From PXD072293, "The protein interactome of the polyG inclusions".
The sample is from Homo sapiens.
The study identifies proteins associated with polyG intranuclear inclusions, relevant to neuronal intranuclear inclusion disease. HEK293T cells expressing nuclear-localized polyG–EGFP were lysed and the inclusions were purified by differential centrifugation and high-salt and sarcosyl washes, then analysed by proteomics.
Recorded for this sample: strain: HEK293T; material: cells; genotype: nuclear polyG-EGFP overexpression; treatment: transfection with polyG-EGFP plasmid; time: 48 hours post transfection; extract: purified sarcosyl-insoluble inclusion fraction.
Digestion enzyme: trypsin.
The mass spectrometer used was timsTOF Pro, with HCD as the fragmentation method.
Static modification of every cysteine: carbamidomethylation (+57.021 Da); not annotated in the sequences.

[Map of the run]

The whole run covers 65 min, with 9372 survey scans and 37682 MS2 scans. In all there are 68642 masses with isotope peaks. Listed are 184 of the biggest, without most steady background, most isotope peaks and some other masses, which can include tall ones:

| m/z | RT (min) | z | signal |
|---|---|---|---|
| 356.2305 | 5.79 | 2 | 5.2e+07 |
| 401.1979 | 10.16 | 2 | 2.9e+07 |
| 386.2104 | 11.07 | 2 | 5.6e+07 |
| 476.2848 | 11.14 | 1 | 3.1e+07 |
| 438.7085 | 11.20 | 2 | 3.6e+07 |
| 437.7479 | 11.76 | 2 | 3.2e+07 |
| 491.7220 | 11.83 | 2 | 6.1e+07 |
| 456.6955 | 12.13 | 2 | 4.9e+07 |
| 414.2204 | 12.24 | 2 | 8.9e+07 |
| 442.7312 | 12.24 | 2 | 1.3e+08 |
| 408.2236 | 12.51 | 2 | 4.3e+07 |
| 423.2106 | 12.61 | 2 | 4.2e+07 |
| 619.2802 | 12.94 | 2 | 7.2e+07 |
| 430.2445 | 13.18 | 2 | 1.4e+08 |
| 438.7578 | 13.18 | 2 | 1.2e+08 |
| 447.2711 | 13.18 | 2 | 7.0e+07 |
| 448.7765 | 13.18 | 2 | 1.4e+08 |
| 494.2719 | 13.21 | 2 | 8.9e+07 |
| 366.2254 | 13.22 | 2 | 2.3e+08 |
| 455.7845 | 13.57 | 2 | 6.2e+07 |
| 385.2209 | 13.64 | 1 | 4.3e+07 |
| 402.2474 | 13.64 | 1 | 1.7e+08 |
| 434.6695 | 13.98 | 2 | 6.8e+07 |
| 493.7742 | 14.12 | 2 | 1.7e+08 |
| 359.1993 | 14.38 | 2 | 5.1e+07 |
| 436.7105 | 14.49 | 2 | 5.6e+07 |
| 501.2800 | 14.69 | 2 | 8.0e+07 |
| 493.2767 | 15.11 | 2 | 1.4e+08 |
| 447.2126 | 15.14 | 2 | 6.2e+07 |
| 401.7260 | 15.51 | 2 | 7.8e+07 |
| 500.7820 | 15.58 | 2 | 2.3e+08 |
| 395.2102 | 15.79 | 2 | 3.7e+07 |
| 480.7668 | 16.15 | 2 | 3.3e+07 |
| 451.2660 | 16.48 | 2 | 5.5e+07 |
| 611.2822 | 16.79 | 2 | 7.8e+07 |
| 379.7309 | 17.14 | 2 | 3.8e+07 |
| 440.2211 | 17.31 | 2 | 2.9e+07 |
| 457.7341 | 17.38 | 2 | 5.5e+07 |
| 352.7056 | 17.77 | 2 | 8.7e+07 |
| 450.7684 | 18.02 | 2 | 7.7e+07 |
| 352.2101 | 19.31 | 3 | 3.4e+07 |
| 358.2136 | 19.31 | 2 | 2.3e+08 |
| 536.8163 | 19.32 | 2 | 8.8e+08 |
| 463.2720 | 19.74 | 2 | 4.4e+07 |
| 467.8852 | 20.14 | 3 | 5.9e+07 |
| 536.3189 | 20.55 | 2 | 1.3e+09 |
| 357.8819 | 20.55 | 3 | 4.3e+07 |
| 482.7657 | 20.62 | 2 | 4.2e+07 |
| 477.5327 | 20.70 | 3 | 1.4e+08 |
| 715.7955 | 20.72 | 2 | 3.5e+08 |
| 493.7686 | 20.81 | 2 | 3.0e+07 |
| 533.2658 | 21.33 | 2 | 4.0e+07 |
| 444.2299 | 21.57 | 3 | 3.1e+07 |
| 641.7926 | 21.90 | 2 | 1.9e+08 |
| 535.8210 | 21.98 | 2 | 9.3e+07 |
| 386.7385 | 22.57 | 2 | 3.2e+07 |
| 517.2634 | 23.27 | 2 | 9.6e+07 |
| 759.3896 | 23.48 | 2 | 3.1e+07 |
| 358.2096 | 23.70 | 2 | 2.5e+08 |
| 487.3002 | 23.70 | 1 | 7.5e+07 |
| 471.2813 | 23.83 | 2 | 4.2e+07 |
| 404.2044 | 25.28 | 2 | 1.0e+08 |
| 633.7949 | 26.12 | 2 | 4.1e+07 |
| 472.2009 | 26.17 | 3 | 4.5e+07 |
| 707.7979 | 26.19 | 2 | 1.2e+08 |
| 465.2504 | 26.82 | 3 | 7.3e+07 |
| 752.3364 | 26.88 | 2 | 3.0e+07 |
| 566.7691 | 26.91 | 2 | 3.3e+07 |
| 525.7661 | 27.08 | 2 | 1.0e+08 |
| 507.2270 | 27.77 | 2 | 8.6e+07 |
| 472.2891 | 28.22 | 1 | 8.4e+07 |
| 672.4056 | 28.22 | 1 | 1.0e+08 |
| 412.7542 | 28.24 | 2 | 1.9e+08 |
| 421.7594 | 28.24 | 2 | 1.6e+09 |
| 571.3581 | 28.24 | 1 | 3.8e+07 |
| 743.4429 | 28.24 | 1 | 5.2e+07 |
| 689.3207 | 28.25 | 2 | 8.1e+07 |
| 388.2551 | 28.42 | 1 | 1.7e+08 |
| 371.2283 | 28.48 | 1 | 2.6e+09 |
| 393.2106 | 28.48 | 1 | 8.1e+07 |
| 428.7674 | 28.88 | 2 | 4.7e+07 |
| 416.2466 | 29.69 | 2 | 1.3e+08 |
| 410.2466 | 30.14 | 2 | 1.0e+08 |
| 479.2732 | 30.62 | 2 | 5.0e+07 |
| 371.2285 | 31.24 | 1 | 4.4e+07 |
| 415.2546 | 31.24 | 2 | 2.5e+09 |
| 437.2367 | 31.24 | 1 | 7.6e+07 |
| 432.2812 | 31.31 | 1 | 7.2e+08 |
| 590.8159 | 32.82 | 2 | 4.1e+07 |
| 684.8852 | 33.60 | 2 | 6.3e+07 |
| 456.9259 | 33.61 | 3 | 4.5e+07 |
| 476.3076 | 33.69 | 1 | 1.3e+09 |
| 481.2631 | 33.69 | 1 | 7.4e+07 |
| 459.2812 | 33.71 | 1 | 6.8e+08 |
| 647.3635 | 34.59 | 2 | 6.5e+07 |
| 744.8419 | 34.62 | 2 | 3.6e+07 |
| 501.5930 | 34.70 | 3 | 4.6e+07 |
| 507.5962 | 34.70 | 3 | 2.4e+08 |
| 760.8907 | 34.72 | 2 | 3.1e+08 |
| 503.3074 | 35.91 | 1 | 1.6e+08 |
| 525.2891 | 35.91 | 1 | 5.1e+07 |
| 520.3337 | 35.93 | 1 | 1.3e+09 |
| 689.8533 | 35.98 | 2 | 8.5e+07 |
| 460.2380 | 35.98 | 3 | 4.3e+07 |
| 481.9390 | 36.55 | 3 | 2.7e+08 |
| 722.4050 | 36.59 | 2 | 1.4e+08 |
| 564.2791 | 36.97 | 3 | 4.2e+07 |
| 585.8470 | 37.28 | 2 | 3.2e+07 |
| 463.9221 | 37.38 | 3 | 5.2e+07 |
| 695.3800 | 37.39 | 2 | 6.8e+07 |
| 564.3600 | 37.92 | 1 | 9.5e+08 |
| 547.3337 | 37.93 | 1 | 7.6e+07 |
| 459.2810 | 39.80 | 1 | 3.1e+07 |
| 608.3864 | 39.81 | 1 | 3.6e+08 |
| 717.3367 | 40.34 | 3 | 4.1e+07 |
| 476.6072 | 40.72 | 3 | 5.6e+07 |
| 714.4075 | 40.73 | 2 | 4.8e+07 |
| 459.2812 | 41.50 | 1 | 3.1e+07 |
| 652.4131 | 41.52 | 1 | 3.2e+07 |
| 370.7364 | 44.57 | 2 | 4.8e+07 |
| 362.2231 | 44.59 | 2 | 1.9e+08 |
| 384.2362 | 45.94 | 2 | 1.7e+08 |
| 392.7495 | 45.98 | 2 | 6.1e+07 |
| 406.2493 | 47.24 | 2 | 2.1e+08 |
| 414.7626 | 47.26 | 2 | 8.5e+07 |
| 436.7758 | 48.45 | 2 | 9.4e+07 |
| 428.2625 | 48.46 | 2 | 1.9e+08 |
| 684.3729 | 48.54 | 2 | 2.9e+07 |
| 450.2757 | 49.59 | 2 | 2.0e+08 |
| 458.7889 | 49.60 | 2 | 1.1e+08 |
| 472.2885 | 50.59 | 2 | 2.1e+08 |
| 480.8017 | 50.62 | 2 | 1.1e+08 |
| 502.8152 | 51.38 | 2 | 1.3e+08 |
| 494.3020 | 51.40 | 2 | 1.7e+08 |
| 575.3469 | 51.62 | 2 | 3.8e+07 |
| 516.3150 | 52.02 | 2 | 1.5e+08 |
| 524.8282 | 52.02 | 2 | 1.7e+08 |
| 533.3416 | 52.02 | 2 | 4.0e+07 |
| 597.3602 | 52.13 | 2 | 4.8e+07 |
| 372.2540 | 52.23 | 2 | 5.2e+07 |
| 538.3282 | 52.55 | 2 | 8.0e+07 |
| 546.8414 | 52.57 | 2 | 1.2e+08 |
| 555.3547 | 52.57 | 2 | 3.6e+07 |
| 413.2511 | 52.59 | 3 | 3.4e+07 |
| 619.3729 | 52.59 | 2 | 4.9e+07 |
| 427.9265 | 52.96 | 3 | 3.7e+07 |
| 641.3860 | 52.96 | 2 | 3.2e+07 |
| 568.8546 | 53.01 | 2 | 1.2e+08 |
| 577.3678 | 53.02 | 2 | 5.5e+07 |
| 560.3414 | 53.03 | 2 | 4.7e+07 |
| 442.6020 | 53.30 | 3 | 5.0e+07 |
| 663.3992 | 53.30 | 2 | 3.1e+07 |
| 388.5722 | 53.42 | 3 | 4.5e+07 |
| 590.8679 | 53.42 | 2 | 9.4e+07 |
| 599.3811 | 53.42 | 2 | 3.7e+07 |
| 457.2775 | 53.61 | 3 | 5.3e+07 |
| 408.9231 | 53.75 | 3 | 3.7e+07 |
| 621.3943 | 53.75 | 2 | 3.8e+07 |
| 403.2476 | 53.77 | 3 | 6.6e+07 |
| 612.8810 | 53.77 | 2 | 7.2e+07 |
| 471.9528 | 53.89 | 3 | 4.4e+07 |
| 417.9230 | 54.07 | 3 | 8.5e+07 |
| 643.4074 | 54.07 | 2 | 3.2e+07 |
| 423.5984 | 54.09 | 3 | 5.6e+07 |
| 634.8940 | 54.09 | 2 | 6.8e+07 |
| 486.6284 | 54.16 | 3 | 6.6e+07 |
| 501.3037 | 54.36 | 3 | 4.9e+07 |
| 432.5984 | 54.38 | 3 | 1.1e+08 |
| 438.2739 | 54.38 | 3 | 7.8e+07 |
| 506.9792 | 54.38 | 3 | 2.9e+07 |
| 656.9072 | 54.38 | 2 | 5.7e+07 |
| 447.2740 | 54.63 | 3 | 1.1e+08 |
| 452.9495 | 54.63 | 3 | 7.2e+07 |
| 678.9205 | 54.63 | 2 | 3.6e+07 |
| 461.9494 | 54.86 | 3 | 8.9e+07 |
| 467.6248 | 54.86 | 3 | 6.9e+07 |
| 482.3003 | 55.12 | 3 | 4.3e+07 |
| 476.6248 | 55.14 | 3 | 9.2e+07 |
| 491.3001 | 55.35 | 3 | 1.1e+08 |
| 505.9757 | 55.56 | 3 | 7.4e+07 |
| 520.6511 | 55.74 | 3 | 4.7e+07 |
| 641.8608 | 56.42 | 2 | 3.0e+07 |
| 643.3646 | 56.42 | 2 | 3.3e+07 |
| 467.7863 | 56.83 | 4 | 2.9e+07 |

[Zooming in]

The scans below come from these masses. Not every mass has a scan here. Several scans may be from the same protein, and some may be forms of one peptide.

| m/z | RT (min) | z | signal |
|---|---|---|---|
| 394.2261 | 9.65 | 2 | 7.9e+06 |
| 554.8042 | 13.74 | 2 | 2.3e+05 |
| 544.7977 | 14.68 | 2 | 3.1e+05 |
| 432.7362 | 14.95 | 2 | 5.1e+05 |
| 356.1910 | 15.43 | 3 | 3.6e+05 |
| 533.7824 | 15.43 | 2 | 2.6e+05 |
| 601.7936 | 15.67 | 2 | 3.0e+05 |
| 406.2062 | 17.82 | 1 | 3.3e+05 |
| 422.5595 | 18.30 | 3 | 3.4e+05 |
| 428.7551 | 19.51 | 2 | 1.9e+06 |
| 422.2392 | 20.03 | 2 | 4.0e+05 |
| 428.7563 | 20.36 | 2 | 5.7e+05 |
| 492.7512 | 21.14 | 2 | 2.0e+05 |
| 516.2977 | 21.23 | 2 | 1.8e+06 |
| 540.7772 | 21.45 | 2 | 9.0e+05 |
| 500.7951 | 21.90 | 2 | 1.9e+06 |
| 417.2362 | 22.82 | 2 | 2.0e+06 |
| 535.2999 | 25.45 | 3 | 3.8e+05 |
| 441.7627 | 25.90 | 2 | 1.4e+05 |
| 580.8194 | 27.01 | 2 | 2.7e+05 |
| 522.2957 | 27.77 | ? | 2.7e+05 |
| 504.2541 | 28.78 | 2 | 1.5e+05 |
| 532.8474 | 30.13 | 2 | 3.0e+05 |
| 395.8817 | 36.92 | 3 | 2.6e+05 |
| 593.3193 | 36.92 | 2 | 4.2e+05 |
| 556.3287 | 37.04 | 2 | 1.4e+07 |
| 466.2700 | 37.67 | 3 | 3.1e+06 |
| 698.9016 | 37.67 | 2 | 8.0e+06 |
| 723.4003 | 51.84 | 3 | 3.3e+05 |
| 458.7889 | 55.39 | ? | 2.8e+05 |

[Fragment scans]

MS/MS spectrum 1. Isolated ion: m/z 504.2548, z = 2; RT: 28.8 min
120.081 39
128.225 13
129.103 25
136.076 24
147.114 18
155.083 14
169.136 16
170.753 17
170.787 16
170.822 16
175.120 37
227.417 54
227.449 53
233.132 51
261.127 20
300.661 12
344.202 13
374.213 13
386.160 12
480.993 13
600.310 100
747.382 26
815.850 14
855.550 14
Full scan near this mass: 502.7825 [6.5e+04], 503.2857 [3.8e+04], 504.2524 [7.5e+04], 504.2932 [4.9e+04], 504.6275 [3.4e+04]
Match: M[+15.9949]LFPEAQR [fairly confident, 95%]
Protein: Dimethyladenosine transferase 1, mitochondrial (TFB1M, Q8WVM0)
Explained peaks:
mz,ion
175.120,y1 +R
374.213,y3 +AQ
600.310,y5 +PE
300.661,y5²⁺
747.382,y6 +F
261.127,b2 +M[+15.9949]L
233.132,a2
120.081,F immonium

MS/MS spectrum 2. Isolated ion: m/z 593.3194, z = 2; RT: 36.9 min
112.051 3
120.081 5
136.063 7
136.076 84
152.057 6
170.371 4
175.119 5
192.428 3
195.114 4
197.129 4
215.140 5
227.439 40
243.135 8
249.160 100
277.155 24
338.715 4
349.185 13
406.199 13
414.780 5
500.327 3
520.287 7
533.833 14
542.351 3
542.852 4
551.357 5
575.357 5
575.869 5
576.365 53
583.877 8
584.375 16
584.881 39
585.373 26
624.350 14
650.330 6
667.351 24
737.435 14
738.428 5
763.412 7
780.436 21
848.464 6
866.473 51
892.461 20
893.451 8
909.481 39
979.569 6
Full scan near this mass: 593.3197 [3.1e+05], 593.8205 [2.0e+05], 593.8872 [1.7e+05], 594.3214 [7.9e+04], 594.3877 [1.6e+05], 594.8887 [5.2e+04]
Match: YIEIFK[+43.0058]SSR [fairly confident, 90%]
Protein: Heterogeneous nuclear ribonucleoprotein H (HNRNPH1, P31943) (or a close relative)
Explained peaks:
mz,ion
175.119,y1 +R
349.185,y3 +SS
520.287,y4 +K[+43.0058]
667.351,y5 +F
780.436,y6 +I
909.481,y7 +E
277.155,b2 +YI
406.199,b3 +E
650.330,y5-NH3
763.412,y6-NH3
892.461,y7-NH3
249.160,a2
215.140,internal IE-CO
243.135,internal IE
120.081,F immonium
136.076,Y immonium

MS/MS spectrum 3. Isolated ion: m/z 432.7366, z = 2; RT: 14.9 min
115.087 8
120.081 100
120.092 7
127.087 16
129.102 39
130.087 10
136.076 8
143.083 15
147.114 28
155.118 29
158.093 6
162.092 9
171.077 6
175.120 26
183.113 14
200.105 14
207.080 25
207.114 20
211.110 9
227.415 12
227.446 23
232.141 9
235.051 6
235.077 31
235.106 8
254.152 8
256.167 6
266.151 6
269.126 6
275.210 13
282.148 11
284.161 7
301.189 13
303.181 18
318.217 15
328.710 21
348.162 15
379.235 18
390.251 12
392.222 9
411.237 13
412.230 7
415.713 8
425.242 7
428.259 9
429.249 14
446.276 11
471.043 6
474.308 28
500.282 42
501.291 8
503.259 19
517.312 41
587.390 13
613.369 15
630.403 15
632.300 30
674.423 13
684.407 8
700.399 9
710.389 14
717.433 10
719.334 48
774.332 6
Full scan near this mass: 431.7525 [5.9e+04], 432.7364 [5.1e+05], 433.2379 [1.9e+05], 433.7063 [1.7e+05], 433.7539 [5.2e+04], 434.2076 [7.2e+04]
Match: M[+15.9949]SLAQK[+43.0058]K [fairly confident, 90%]
Protein: Large ribosomal subunit protein uL18 (RPL5, P46777)
Explained peaks:
mz,ion
147.114,y1 +K
318.217,y2 +K[+43.0058]
446.276,y3 +Q
517.312,y4 +A
630.403,y5 +L
717.433,y6 +S
235.077,b2 +M[+15.9949]S
348.162,b3 +L
129.102,y1-H2O
130.087,y1-NH3
301.189,y2-NH3
429.249,y3-NH3
613.369,y5-NH3
700.399,y6-NH3
171.077,b2-CH4SO
284.161,b3-CH4SO
207.080,a2

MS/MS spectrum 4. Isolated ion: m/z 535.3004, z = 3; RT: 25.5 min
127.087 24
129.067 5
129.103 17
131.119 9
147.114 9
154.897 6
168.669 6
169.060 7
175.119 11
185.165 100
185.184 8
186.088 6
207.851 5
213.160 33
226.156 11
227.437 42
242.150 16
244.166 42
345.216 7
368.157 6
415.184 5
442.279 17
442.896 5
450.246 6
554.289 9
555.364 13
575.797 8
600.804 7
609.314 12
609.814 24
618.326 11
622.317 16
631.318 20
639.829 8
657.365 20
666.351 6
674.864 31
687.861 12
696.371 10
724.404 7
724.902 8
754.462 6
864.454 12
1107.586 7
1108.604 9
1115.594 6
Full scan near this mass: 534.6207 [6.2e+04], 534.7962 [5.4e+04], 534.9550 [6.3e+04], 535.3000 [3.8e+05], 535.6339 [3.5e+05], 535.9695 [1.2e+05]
Match: LVIQDK[+43.0058]NKYNTPK [leaning, 75%] / LVIQDKNK[+43.0058]YNTPK [doubtful, 5%]
Protein: Large ribosomal subunit protein uL18 (RPL5, P46777), if the peptide is right
Explained peaks, assuming the first:
mz,ion
147.114,y1 +K
244.166,y2 +P
345.216,y3 +T
622.317,y5 +YN
864.454,y7 +NK
575.797,y9²⁺ +DK[+43.0058]
639.829,y10²⁺ +Q
696.371,y11²⁺ +I
213.160,b2 +LV
129.103,y1-H2O
226.156,y2-H2O
631.318,y10-NH3²⁺
687.861,y11-NH3²⁺
185.165,a2
242.150,internal IQ

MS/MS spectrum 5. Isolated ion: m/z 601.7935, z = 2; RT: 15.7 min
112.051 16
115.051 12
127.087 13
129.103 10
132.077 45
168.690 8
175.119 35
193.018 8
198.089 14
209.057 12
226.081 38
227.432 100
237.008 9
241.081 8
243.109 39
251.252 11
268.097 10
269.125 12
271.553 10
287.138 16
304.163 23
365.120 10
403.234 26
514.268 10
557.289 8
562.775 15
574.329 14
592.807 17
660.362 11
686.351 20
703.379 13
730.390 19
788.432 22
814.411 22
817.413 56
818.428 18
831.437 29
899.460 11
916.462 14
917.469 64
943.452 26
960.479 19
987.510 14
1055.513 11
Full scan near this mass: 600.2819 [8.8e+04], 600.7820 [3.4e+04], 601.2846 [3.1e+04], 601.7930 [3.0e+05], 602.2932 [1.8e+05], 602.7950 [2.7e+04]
Match: NQEQEK[+43.0058]VER [fairly confident, 90%]
Protein: Eukaryotic translation initiation factor 3 subunit C-like protein (EIF3CL, B5ME19) (or a close relative)
Explained peaks:
mz,ion
175.119,y1 +R
304.163,y2 +E
403.234,y3 +V
574.329,y4 +K[+43.0058]
703.379,y5 +E
831.437,y6 +Q
960.479,y7 +E
243.109,b2 +NQ
287.138,y2-NH3
686.351,y5-NH3
814.411,y6-NH3
943.452,y7-NH3
226.081,b2-NH3

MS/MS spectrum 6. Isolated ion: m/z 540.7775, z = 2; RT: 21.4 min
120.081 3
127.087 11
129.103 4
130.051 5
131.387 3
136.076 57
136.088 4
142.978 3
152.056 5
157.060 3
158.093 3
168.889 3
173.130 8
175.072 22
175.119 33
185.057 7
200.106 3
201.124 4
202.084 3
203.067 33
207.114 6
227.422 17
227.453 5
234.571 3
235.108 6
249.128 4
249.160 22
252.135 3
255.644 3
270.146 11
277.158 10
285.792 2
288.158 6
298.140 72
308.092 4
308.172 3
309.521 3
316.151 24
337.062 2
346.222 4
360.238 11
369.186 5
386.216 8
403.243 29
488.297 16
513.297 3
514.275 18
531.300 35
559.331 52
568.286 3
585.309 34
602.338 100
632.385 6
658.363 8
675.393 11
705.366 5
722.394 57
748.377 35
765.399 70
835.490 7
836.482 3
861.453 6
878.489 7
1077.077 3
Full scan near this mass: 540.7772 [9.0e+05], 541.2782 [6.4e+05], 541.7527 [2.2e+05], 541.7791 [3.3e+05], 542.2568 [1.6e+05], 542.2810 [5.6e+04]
Match: DSLYAQGK[+43.0058]R [fairly confident, 90%]
Protein: Large ribosomal subunit protein eL42 (RPL36A, P83881)
Explained peaks:
mz,ion
175.119,y1 +R
346.222,y2 +K[+43.0058]
403.243,y3 +G
531.300,y4 +Q
602.338,y5 +A
765.399,y6 +Y
878.489,y7 +L
203.067,b2 +DS
316.151,b3 +L
158.093,y1-NH3
386.216,y3-NH3
514.275,y4-NH3
585.309,y5-NH3
748.377,y6-NH3
861.453,y7-NH3
185.057,b2-H2O
298.140,b3-H2O
175.072,a2
288.158,a3
173.130,internal SL-CO
201.124,internal SL
207.114,internal YA-CO
235.108,internal YA
249.160,internal LY-CO
277.158,internal LY
136.076,Y immonium

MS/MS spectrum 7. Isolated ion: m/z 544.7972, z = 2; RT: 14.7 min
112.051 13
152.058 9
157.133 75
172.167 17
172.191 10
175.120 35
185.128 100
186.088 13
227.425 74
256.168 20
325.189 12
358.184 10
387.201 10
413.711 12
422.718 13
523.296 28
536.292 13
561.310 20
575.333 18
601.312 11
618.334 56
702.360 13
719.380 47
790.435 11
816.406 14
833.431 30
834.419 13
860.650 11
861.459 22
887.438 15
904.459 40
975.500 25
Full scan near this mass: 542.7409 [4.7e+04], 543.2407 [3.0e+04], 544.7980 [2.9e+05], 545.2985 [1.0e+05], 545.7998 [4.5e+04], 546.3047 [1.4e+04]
Match: LAANTGSK[+43.0058]QR [fairly confident, 90%]
Protein: Dimethyladenosine transferase 1, mitochondrial (TFB1M, Q8WVM0)
Explained peaks:
mz,ion
175.120,y1 +R
561.310,y4 +SK[+43.0058]Q
618.334,y5 +G
719.380,y6 +T
833.431,y7 +N
904.459,y8 +A
975.500,y9 +A
185.128,b2 +LA
256.168,b3 +A
601.312,y5-NH3
702.360,y6-NH3
816.406,y7-NH3
887.438,y8-NH3
157.133,a2
186.088,internal AN
387.201,internal SK[+43.0058]Q

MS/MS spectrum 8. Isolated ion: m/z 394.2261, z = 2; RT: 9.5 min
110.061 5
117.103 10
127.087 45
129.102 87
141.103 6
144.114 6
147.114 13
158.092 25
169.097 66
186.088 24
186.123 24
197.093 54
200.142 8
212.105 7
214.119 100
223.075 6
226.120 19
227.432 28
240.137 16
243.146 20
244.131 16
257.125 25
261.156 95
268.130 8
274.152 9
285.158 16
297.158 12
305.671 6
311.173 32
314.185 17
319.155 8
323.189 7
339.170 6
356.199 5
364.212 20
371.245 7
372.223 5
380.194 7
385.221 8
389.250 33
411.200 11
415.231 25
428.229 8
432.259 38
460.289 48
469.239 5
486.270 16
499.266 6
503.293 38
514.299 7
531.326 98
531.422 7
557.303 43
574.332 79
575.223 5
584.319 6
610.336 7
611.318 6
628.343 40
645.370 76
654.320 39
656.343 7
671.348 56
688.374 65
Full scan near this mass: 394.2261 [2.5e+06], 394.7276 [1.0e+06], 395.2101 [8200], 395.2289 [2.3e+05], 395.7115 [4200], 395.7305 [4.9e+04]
Match: VNAAK[+43.0058]NK [fairly confident, 90%]
Protein: Large ribosomal subunit protein uL15 (RPL27A, P46776)
Explained peaks:
mz,ion
147.114,y1 +K
261.156,y2 +N
432.259,y3 +K[+43.0058]
503.293,y4 +A
574.332,y5 +A
688.374,y6 +N
214.119,b2 +VN
285.158,b3 +A
356.199,b4 +A
129.102,y1-H2O
243.146,y2-H2O
244.131,y2-NH3
415.231,y3-NH3
486.270,y4-NH3
557.303,y5-NH3
671.348,y6-NH3
197.093,b2-NH3
268.130,b3-NH3
339.170,b4-NH3
186.123,a2
385.221,parent-H2O²⁺
158.092,internal NA-CO
186.088,internal NA
257.125,internal NAA
314.185,internal AAK[+43.0058]
428.229,internal NAAK[+43.0058]

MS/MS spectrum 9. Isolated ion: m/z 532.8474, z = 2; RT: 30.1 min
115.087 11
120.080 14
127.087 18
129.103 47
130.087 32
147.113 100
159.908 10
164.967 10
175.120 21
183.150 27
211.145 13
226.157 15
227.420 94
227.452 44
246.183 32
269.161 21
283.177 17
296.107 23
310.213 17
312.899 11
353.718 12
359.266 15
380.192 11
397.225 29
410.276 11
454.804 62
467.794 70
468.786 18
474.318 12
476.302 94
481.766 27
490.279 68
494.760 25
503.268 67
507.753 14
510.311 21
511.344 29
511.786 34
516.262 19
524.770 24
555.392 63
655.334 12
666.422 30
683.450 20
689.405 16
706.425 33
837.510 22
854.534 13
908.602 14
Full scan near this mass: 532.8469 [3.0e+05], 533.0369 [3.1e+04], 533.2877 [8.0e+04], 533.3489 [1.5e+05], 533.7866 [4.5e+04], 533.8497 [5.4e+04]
Match: [+43.0058]-LPKQPVIVK [tentative, 55%] / LPK[+43.0058]QPVIVK [doubtful, 35%]
Protein: Large ribosomal subunit protein uL15 (RPL27A, P46776)
Explained peaks, assuming the first:
mz,ion
147.113,y1 +K
246.183,y2 +V
359.266,y3 +I
555.392,y5 +PV
683.450,y6 +Q
908.602,y8 +PK
454.804,y8²⁺
510.311,b4
706.425,b6 +PV
353.718,b6²⁺
130.087,y1-NH3
666.422,y6-NH3
689.405,b6-NH3
129.103,a1
226.157,a2
310.213,internal PVI

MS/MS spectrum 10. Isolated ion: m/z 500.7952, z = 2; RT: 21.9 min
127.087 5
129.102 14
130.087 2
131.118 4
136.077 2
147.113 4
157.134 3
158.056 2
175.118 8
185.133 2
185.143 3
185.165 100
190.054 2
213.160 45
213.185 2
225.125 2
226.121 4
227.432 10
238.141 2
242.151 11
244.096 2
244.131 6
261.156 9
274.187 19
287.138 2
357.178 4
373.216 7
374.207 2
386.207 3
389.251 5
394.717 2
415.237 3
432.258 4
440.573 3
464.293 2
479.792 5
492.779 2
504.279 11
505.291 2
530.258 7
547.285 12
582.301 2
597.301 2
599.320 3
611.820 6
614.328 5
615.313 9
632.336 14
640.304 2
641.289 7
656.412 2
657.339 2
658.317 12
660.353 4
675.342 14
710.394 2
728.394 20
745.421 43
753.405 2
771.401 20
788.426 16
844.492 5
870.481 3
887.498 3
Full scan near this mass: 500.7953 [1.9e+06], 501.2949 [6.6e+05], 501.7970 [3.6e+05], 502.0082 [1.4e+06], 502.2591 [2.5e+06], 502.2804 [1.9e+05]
Match: LVIQDK[+43.0058]NK [fairly confident, 90%]
Protein: Large ribosomal subunit protein uL18 (RPL5, P46777)
Explained peaks:
mz,ion
147.113,y1 +K
261.156,y2 +N
432.258,y3 +K[+43.0058]
547.285,y4 +D
675.342,y5 +Q
788.426,y6 +I
394.717,y6²⁺
887.498,y7 +V
213.160,b2 +LV
129.102,y1-H2O
130.087,y1-NH3
244.131,y2-NH3
530.258,y4-NH3
658.317,y5-NH3
771.401,y6-NH3
386.207,y6-NH3²⁺
185.165,a2
242.151,internal IQ
287.138,internal DK[+43.0058]
357.178,internal IQD

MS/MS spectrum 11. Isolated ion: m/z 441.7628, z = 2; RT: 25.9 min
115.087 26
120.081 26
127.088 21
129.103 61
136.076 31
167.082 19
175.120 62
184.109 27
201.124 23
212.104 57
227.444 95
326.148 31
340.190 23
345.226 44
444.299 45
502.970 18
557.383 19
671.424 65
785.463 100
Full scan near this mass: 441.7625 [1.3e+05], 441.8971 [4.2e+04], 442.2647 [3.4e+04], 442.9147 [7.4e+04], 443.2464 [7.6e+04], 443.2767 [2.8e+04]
Match: PNNLVIGR [confident, 99%]
Protein: Ribosome production factor 2 homolog (RPF2, Q9H7B2)
Explained peaks:
mz,ion
175.120,y1 +R
345.226,y3 +IG
444.299,y4 +V
557.383,y5 +L
671.424,y6 +N
785.463,y7 +N
212.104,b2 +PN
326.148,b3 +N
184.109,a2

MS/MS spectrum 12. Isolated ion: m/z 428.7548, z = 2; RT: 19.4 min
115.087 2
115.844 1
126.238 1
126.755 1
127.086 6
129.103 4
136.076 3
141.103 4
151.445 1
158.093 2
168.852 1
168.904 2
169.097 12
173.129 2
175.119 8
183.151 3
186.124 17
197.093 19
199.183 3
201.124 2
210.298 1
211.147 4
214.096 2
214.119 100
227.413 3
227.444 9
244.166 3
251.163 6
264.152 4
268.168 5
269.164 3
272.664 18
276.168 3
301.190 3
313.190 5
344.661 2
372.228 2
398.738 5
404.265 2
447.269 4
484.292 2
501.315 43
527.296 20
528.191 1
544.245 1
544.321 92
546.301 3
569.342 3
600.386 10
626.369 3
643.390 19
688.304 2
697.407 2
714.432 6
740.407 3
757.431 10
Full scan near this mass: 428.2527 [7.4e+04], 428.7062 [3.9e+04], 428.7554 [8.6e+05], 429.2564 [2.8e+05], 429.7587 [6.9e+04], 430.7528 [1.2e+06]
Match: VNVPK[+43.0058]TR [fairly confident, 90%]
Protein: Large ribosomal subunit protein eL42 (RPL36A, P83881) (or a close relative)
Explained peaks:
mz,ion
175.119,y1 +R
276.168,y2 +T
447.269,y3 +K[+43.0058]
544.321,y4 +P
272.664,y4²⁺
643.390,y5 +V
757.431,y6 +N
214.119,b2 +VN
313.190,b3 +V
158.093,y1-NH3
527.296,y4-NH3
264.152,y4-NH3²⁺
626.369,y5-NH3
740.407,y6-NH3
197.093,b2-NH3
186.124,a2

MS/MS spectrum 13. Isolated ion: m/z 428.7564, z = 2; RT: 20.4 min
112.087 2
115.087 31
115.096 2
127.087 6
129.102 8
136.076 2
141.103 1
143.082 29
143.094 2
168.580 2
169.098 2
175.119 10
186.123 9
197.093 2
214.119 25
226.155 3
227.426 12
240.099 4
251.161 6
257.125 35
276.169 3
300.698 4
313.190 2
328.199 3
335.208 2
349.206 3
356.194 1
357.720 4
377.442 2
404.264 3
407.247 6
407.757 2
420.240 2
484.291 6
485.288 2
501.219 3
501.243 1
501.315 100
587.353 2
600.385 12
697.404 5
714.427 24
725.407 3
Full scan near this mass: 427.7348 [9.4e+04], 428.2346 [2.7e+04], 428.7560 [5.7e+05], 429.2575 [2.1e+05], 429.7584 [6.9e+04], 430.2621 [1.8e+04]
Match: [+43.0058]-VNVPKTR [leaning, 75%]
Protein: Large ribosomal subunit protein eL42 (RPL36A, P83881) (or a close relative), if the peptide is right
Explained peaks:
mz,ion
175.119,y1 +R
276.169,y2 +T
404.264,y3 +K
501.315,y4 +P
251.161,y4²⁺
600.385,y5 +V
300.698,y5²⁺
714.427,y6 +N
357.720,y6²⁺
143.082,b1 +[+43.0058]-V
257.125,b2 +N
356.194,b3 +V
484.291,y4-NH3
697.404,y6-NH3
349.206,y6-NH3²⁺
240.099,b2-NH3
115.087,a1
328.199,a3
420.240,parent-NH3²⁺
186.123,internal NV-CO
214.119,internal NV
226.155,internal PK
112.087,R-NH3 immonium

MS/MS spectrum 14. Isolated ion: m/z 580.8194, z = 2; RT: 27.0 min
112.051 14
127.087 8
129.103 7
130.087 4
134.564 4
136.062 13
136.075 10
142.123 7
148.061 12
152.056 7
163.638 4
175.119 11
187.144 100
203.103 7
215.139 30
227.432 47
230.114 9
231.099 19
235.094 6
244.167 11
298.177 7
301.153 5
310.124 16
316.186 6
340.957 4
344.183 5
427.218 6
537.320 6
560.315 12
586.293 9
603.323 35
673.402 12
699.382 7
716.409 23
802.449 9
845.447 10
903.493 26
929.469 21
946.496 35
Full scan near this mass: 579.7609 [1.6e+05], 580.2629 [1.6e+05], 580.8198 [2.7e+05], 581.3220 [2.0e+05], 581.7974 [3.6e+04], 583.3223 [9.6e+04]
Match: TITELGEK[+43.0058]AR [fairly confident, 85%]
Protein: Dihydrolipoyllysine-residue succinyltransferase component of 2-oxoglutarate dehydrogenase complex, mitochondrial (DLST, P36957)
Explained peaks:
mz,ion
175.119,y1 +R
603.323,y5
716.409,y6 +L
845.447,y7 +E
946.496,y8 +T
215.139,b2 +TI
316.186,b3 +T
586.293,y5-NH3
699.382,y6-NH3
929.469,y8-NH3
298.177,b3-H2O
427.218,b4-H2O
187.144,a2
203.103,internal TE-CO
231.099,internal TE
301.153,internal EK[+43.0058]
344.183,internal ITE

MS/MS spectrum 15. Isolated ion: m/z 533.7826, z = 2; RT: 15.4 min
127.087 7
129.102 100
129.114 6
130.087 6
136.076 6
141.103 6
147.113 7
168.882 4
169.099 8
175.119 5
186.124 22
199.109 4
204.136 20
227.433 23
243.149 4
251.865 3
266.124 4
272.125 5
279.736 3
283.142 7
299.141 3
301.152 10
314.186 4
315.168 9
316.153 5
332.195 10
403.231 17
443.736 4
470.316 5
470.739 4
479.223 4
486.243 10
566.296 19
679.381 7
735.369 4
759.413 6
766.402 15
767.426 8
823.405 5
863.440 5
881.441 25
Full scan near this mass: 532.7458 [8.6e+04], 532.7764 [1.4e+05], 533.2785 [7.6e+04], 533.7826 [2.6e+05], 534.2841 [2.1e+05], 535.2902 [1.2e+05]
Match: GKDSLYAQGK [confident, 99%]
Protein: Large ribosomal subunit protein eL42 (RPL36A, P83881)
Explained peaks:
mz,ion
147.113,y1 +K
204.136,y2 +G
332.195,y3 +Q
403.231,y4 +A
566.296,y5 +Y
679.381,y6 +L
766.402,y7 +S
881.441,y8 +D
186.124,b2 +GK
301.152,b3 +D
735.369,b7
863.440,b8 +Q
129.102,y1-H2O
130.087,y1-NH3
314.186,y3-H2O
315.168,y3-NH3
169.099,b2-NH3
283.142,b3-H2O
316.153,internal DSL
136.076,Y immonium

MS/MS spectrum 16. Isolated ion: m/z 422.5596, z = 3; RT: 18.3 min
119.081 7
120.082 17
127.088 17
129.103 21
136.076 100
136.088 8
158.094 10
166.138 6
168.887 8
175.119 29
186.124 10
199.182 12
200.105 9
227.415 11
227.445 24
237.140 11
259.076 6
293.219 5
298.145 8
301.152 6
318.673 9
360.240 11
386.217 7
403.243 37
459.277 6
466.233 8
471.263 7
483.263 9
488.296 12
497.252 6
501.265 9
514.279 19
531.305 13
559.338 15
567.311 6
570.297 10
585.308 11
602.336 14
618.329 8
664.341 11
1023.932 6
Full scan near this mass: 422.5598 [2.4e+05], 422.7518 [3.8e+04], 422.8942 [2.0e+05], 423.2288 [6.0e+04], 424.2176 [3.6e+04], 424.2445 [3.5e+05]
Relative to scan 6, this peptide measures about 185.12 Da heavier. Shared peaks include that scan's y1, y3, y4 and y5. Shifted by that mass: scan 6's b3 to 501.265 (b5 here).
Match: GKDSLYAQGK[+43.0058]R [fairly confident, 90%]
Protein: Large ribosomal subunit protein eL42 (RPL36A, P83881)
Explained peaks:
mz,ion
175.119,y1 +R
403.243,y3 +GK[+43.0058]
531.305,y4 +Q
602.336,y5 +A
483.263,y8²⁺ +SLY
186.124,b2 +GK
301.152,b3 +D
501.265,b5 +SL
664.341,b6 +Y
158.094,y1-NH3
386.217,y3-NH3
514.279,y4-NH3
585.308,y5-NH3
200.105,internal AQ
136.076,Y immonium

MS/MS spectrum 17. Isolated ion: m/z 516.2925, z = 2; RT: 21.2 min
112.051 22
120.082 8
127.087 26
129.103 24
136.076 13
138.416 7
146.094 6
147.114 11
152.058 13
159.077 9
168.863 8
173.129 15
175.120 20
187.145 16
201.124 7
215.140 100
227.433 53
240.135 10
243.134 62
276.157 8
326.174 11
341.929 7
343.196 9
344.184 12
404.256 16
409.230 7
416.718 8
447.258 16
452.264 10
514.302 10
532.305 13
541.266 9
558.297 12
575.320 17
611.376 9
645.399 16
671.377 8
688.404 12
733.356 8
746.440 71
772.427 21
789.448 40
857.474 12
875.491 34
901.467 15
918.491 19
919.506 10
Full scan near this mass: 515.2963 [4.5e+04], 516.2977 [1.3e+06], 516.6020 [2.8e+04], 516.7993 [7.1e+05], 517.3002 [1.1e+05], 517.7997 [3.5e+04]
Match: IETLQK[+43.0058]EK [fairly confident, 90%]
Protein: Probable U3 small nucleolar RNA-associated protein 11 (UTP11, Q9Y3A2)
Explained peaks:
mz,ion
147.114,y1 +K
276.157,y2 +E
447.258,y3 +K[+43.0058]
575.320,y4 +Q
688.404,y5 +L
789.448,y6 +T
918.491,y7 +E
243.134,b2 +IE
344.184,b3 +T
129.103,y1-H2O
558.297,y4-NH3
671.377,y5-NH3
772.427,y6-NH3
901.467,y7-NH3
326.174,b3-H2O
215.140,a2
514.302,internal TLQK[+43.0058]

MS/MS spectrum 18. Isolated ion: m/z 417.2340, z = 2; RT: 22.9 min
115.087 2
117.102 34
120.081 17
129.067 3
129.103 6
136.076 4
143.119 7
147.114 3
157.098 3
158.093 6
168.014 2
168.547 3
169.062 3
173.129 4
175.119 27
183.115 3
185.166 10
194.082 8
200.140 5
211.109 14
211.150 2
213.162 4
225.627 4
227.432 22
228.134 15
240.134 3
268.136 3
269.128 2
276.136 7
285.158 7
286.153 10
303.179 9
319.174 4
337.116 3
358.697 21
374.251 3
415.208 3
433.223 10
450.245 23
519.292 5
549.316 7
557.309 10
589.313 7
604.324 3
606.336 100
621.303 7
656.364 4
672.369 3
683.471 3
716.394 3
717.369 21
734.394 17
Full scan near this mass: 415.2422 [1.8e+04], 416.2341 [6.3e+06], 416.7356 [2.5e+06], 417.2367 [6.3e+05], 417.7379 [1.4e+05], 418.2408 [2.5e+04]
Match: VQGVFQR [fairly confident, 90%]
Protein: U3 small nucleolar RNA-associated protein 6 homolog (UTP6, Q9NYH9)
Explained peaks:
mz,ion
175.119,y1 +R
303.179,y2 +Q
450.245,y3 +F
549.316,y4 +V
606.336,y5 +G
734.394,y6 +Q
228.134,b2 +VQ
285.158,b3 +G
158.093,y1-NH3
286.153,y2-NH3
433.223,y3-NH3
589.313,y5-NH3
717.369,y6-NH3
211.109,b2-NH3
200.140,a2
129.103,internal GV-CO
157.098,internal GV
276.136,internal FQ
120.081,F immonium

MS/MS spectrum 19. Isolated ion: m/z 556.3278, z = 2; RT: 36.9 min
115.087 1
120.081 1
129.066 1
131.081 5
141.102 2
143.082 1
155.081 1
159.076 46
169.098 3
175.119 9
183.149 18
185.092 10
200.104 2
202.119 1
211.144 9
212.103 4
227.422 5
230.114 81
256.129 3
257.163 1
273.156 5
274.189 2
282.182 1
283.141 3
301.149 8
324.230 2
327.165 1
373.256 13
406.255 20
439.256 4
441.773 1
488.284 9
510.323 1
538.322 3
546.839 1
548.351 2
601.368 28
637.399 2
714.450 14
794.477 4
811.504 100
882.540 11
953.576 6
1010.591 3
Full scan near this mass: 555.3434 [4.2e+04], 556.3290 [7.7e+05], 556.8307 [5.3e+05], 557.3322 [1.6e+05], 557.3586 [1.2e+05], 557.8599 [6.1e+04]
Match: TGAAPIIDVVR [confident, 99%]
Protein: Large ribosomal subunit protein uL15 (RPL27A, P46776)
Explained peaks:
mz,ion
175.119,y1 +R
274.189,y2 +V
373.256,y3 +V
488.284,y4 +D
601.368,y5 +I
714.450,y6 +I
811.504,y7 +P
406.255,y7²⁺
882.540,y8 +A
441.773,y8²⁺
953.576,y9 +A
1010.591,y10 +G
159.076,b2 +TG
230.114,b3 +A
301.149,b4 +A
257.163,y2-NH3
794.477,y7-NH3
212.103,b3-H2O
283.141,b4-H2O
131.081,a2
202.119,a3
273.156,a4
115.087,internal AA-CO
129.066,internal GA
141.102,internal AP-CO
143.082,internal AA
169.098,internal AP
183.149,internal PI-CO
200.104,internal GAA
211.144,internal PI
282.182,internal API
324.230,internal PII
439.256,internal PIID
538.322,internal PIIDV

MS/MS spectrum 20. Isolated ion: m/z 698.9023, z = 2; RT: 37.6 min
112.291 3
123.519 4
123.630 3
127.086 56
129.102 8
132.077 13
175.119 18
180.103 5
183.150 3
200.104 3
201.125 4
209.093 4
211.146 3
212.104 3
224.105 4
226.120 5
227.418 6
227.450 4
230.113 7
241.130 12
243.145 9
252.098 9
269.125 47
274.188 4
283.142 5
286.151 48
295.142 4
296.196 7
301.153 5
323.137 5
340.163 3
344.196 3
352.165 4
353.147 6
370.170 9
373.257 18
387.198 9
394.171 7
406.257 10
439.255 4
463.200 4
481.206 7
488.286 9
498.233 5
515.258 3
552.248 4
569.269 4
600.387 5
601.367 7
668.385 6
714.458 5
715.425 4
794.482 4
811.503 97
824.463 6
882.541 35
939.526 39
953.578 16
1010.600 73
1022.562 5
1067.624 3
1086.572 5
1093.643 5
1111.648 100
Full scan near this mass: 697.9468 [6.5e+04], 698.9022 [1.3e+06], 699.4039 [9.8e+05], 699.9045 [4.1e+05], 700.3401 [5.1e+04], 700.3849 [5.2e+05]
Relative to scan 19, the neutral mass is about 285.15 Da heavier. The peaks in common include scan 19's y4, y5, y6, y7, y7²⁺, y8, y9 and y10. Shifted by that mass: that scan's b3 to 515.258 (b5 here).
Match: NK[+43.0058]TGAAPIIDVVR [fairly confident, 90%]
Protein: Large ribosomal subunit protein uL15 (RPL27A, P46776)
Explained peaks:
mz,ion
175.119,y1 +R
274.188,y2 +V
373.257,y3 +V
488.286,y4 +D
601.367,y5 +I
714.458,y6 +I
811.503,y7 +P
406.257,y7²⁺
882.541,y8 +A
953.578,y9 +A
1010.600,y10 +G
1111.648,y11 +T
286.151,b2 +NK[+43.0058]
387.198,b3 +T
515.258,b5 +GA
794.482,y7-NH3
1093.643,y11-H2O
269.125,b2-NH3
370.170,b3-NH3
498.233,b5-NH3
569.269,b6-NH3
183.150,internal PI-CO
200.104,internal GAA
211.146,internal PI
212.104,internal TGA-H2O
230.113,internal TGA
301.153,internal TGAA
439.255,internal PIID

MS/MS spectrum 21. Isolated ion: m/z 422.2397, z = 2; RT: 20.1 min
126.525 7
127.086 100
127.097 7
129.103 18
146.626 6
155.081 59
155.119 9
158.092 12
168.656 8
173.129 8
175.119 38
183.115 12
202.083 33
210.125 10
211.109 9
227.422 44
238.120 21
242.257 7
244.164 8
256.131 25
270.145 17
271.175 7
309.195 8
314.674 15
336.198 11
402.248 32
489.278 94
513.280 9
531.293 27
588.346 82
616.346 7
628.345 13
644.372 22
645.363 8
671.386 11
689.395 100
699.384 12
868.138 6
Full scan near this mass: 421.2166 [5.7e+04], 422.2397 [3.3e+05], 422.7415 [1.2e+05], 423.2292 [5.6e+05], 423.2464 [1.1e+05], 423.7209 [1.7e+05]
Match: GPTVSNIR [confident, 99%]
Protein: Ribosome production factor 2 homolog (RPF2, Q9H7B2)
Explained peaks:
mz,ion
175.119,y1 +R
402.248,y3 +NI
489.278,y4 +S
588.346,y5 +V
689.395,y6 +T
155.081,b2 +GP
256.131,b3 +T
158.092,y1-NH3
271.175,y2-NH3
671.386,y6-H2O
336.198,y6-H2O²⁺
238.120,b3-H2O
127.086,a2
202.083,internal SN

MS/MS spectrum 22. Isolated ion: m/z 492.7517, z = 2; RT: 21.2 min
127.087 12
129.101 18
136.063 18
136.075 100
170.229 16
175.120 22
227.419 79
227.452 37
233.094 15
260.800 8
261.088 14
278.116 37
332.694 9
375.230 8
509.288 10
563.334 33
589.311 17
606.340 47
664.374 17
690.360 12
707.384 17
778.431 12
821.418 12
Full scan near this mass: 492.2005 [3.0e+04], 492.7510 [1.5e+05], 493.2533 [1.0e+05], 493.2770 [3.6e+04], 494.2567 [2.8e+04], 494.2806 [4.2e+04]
Match: YNTPK[+43.0058]YR [fairly confident, 90%]
Protein: Large ribosomal subunit protein uL18 (RPL5, P46777)
Explained peaks:
mz,ion
175.120,y1 +R
509.288,y3 +K[+43.0058]Y
606.340,y4 +P
707.384,y5 +T
278.116,b2 +YN
589.311,y4-NH3
690.360,y5-NH3
261.088,b2-NH3
136.075,Y immonium

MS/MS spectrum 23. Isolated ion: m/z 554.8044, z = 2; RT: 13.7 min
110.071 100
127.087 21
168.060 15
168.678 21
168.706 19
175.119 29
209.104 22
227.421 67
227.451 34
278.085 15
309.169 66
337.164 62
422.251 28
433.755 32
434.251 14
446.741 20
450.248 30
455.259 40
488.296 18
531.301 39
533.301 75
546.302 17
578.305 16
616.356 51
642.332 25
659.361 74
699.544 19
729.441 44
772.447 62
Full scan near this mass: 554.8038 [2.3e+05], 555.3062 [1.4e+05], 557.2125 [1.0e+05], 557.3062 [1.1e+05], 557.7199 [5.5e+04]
Match: AGAHLQGGAK[+43.0058]R [fairly confident, 85%]
Protein: Glyceraldehyde-3-phosphate dehydrogenase (GAPDH, P04406)
Explained peaks:
mz,ion
175.119,y1 +R
531.301,y5
659.361,y6 +Q
772.447,y7 +L
455.259,y8²⁺ +H
337.164,b4
450.248,b5 +L
578.305,b6 +Q
642.332,y6-NH3
446.741,y8-NH3²⁺
309.169,a4
422.251,a5
209.104,internal AH
110.071,H immonium

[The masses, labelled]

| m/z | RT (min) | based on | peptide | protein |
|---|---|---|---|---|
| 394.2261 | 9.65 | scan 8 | VNAAK[+43.0058]NK | RPL27A |
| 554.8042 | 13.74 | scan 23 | AGAHLQGGAK[+43.0058]R | GAPDH |
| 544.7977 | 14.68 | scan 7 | LAANTGSK[+43.0058]QR | TFB1M |
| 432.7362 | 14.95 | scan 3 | M[+15.9949]SLAQK[+43.0058]K | RPL5 |
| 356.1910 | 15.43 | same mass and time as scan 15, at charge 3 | GKDSLYAQGK | RPL36A |
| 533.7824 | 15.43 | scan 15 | GKDSLYAQGK | RPL36A |
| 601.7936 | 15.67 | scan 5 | NQEQEK[+43.0058]VER | EIF3CL (or a close relative) |
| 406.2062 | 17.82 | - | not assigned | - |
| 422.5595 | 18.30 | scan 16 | GKDSLYAQGK[+43.0058]R | RPL36A |
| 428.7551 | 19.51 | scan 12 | VNVPK[+43.0058]TR | RPL36A (or a close relative) |
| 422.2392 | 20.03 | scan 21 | GPTVSNIR | RPF2 |
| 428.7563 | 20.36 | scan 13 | [+43.0058]-VNVPKTR (uncertain) | RPL36A (or a close relative), if the peptide is right |
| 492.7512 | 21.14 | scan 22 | YNTPK[+43.0058]YR | RPL5 |
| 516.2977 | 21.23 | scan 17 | IETLQK[+43.0058]EK | UTP11 |
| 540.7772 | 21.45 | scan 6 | DSLYAQGK[+43.0058]R | RPL36A |
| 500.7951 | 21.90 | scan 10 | LVIQDK[+43.0058]NK | RPL5 |
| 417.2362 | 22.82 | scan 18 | VQGVFQR | UTP6 |
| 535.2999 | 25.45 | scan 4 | LVIQDK[+43.0058]NKYNTPK (uncertain) | RPL5, if the peptide is right |
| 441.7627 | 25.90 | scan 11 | PNNLVIGR | RPF2 |
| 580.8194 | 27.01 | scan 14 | TITELGEK[+43.0058]AR | DLST |
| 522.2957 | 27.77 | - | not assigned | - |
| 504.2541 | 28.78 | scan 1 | M[+15.9949]LFPEAQR | TFB1M |
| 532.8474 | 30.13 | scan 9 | [+43.0058]-LPKQPVIVK (site uncertain) | RPL27A |
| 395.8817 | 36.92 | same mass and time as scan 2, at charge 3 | YIEIFK[+43.0058]SSR | HNRNPH1 (or a close relative) |
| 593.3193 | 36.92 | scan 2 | YIEIFK[+43.0058]SSR | HNRNPH1 (or a close relative) |
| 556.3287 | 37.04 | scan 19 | TGAAPIIDVVR | RPL27A |
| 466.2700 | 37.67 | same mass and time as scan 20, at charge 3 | NK[+43.0058]TGAAPIIDVVR | RPL27A |
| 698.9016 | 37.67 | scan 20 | NK[+43.0058]TGAAPIIDVVR | RPL27A |
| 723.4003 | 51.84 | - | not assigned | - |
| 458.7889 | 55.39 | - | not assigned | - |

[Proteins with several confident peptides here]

- Scans 1 and 7: 2 peptides of Dimethyladenosine transferase 1, mitochondrial (TFB1M, Q8WVM0). These scans cover residues 184-193 and 266-273 of its 346 residues.
- Scans 3, 10 and 22: 3 peptides of Large ribosomal subunit protein uL18 (RPL5, P46777). These scans cover residues 36-50 and 271-277 of its 297 residues. Scan 4 may belong here too.
- Scans 6, 12, 15 and 16: 4 peptides of Large ribosomal subunit protein eL42 (RPL36A, P83881). These scans cover residues 2-8 and 29-39 of its 106 residues. 1 of the peptides could also come from a close relative. Scan 13 may belong here too.
- Scans 8, 9, 19 and 20: 4 peptides of Large ribosomal subunit protein uL15 (RPL27A, P46776). These scans cover residues 88-105 and 117-125 of its 148 residues.
- Scans 11 and 21: 2 peptides of Ribosome production factor 2 homolog (RPF2, Q9H7B2). These scans cover residues 100-107 and 169-176 of its 306 residues.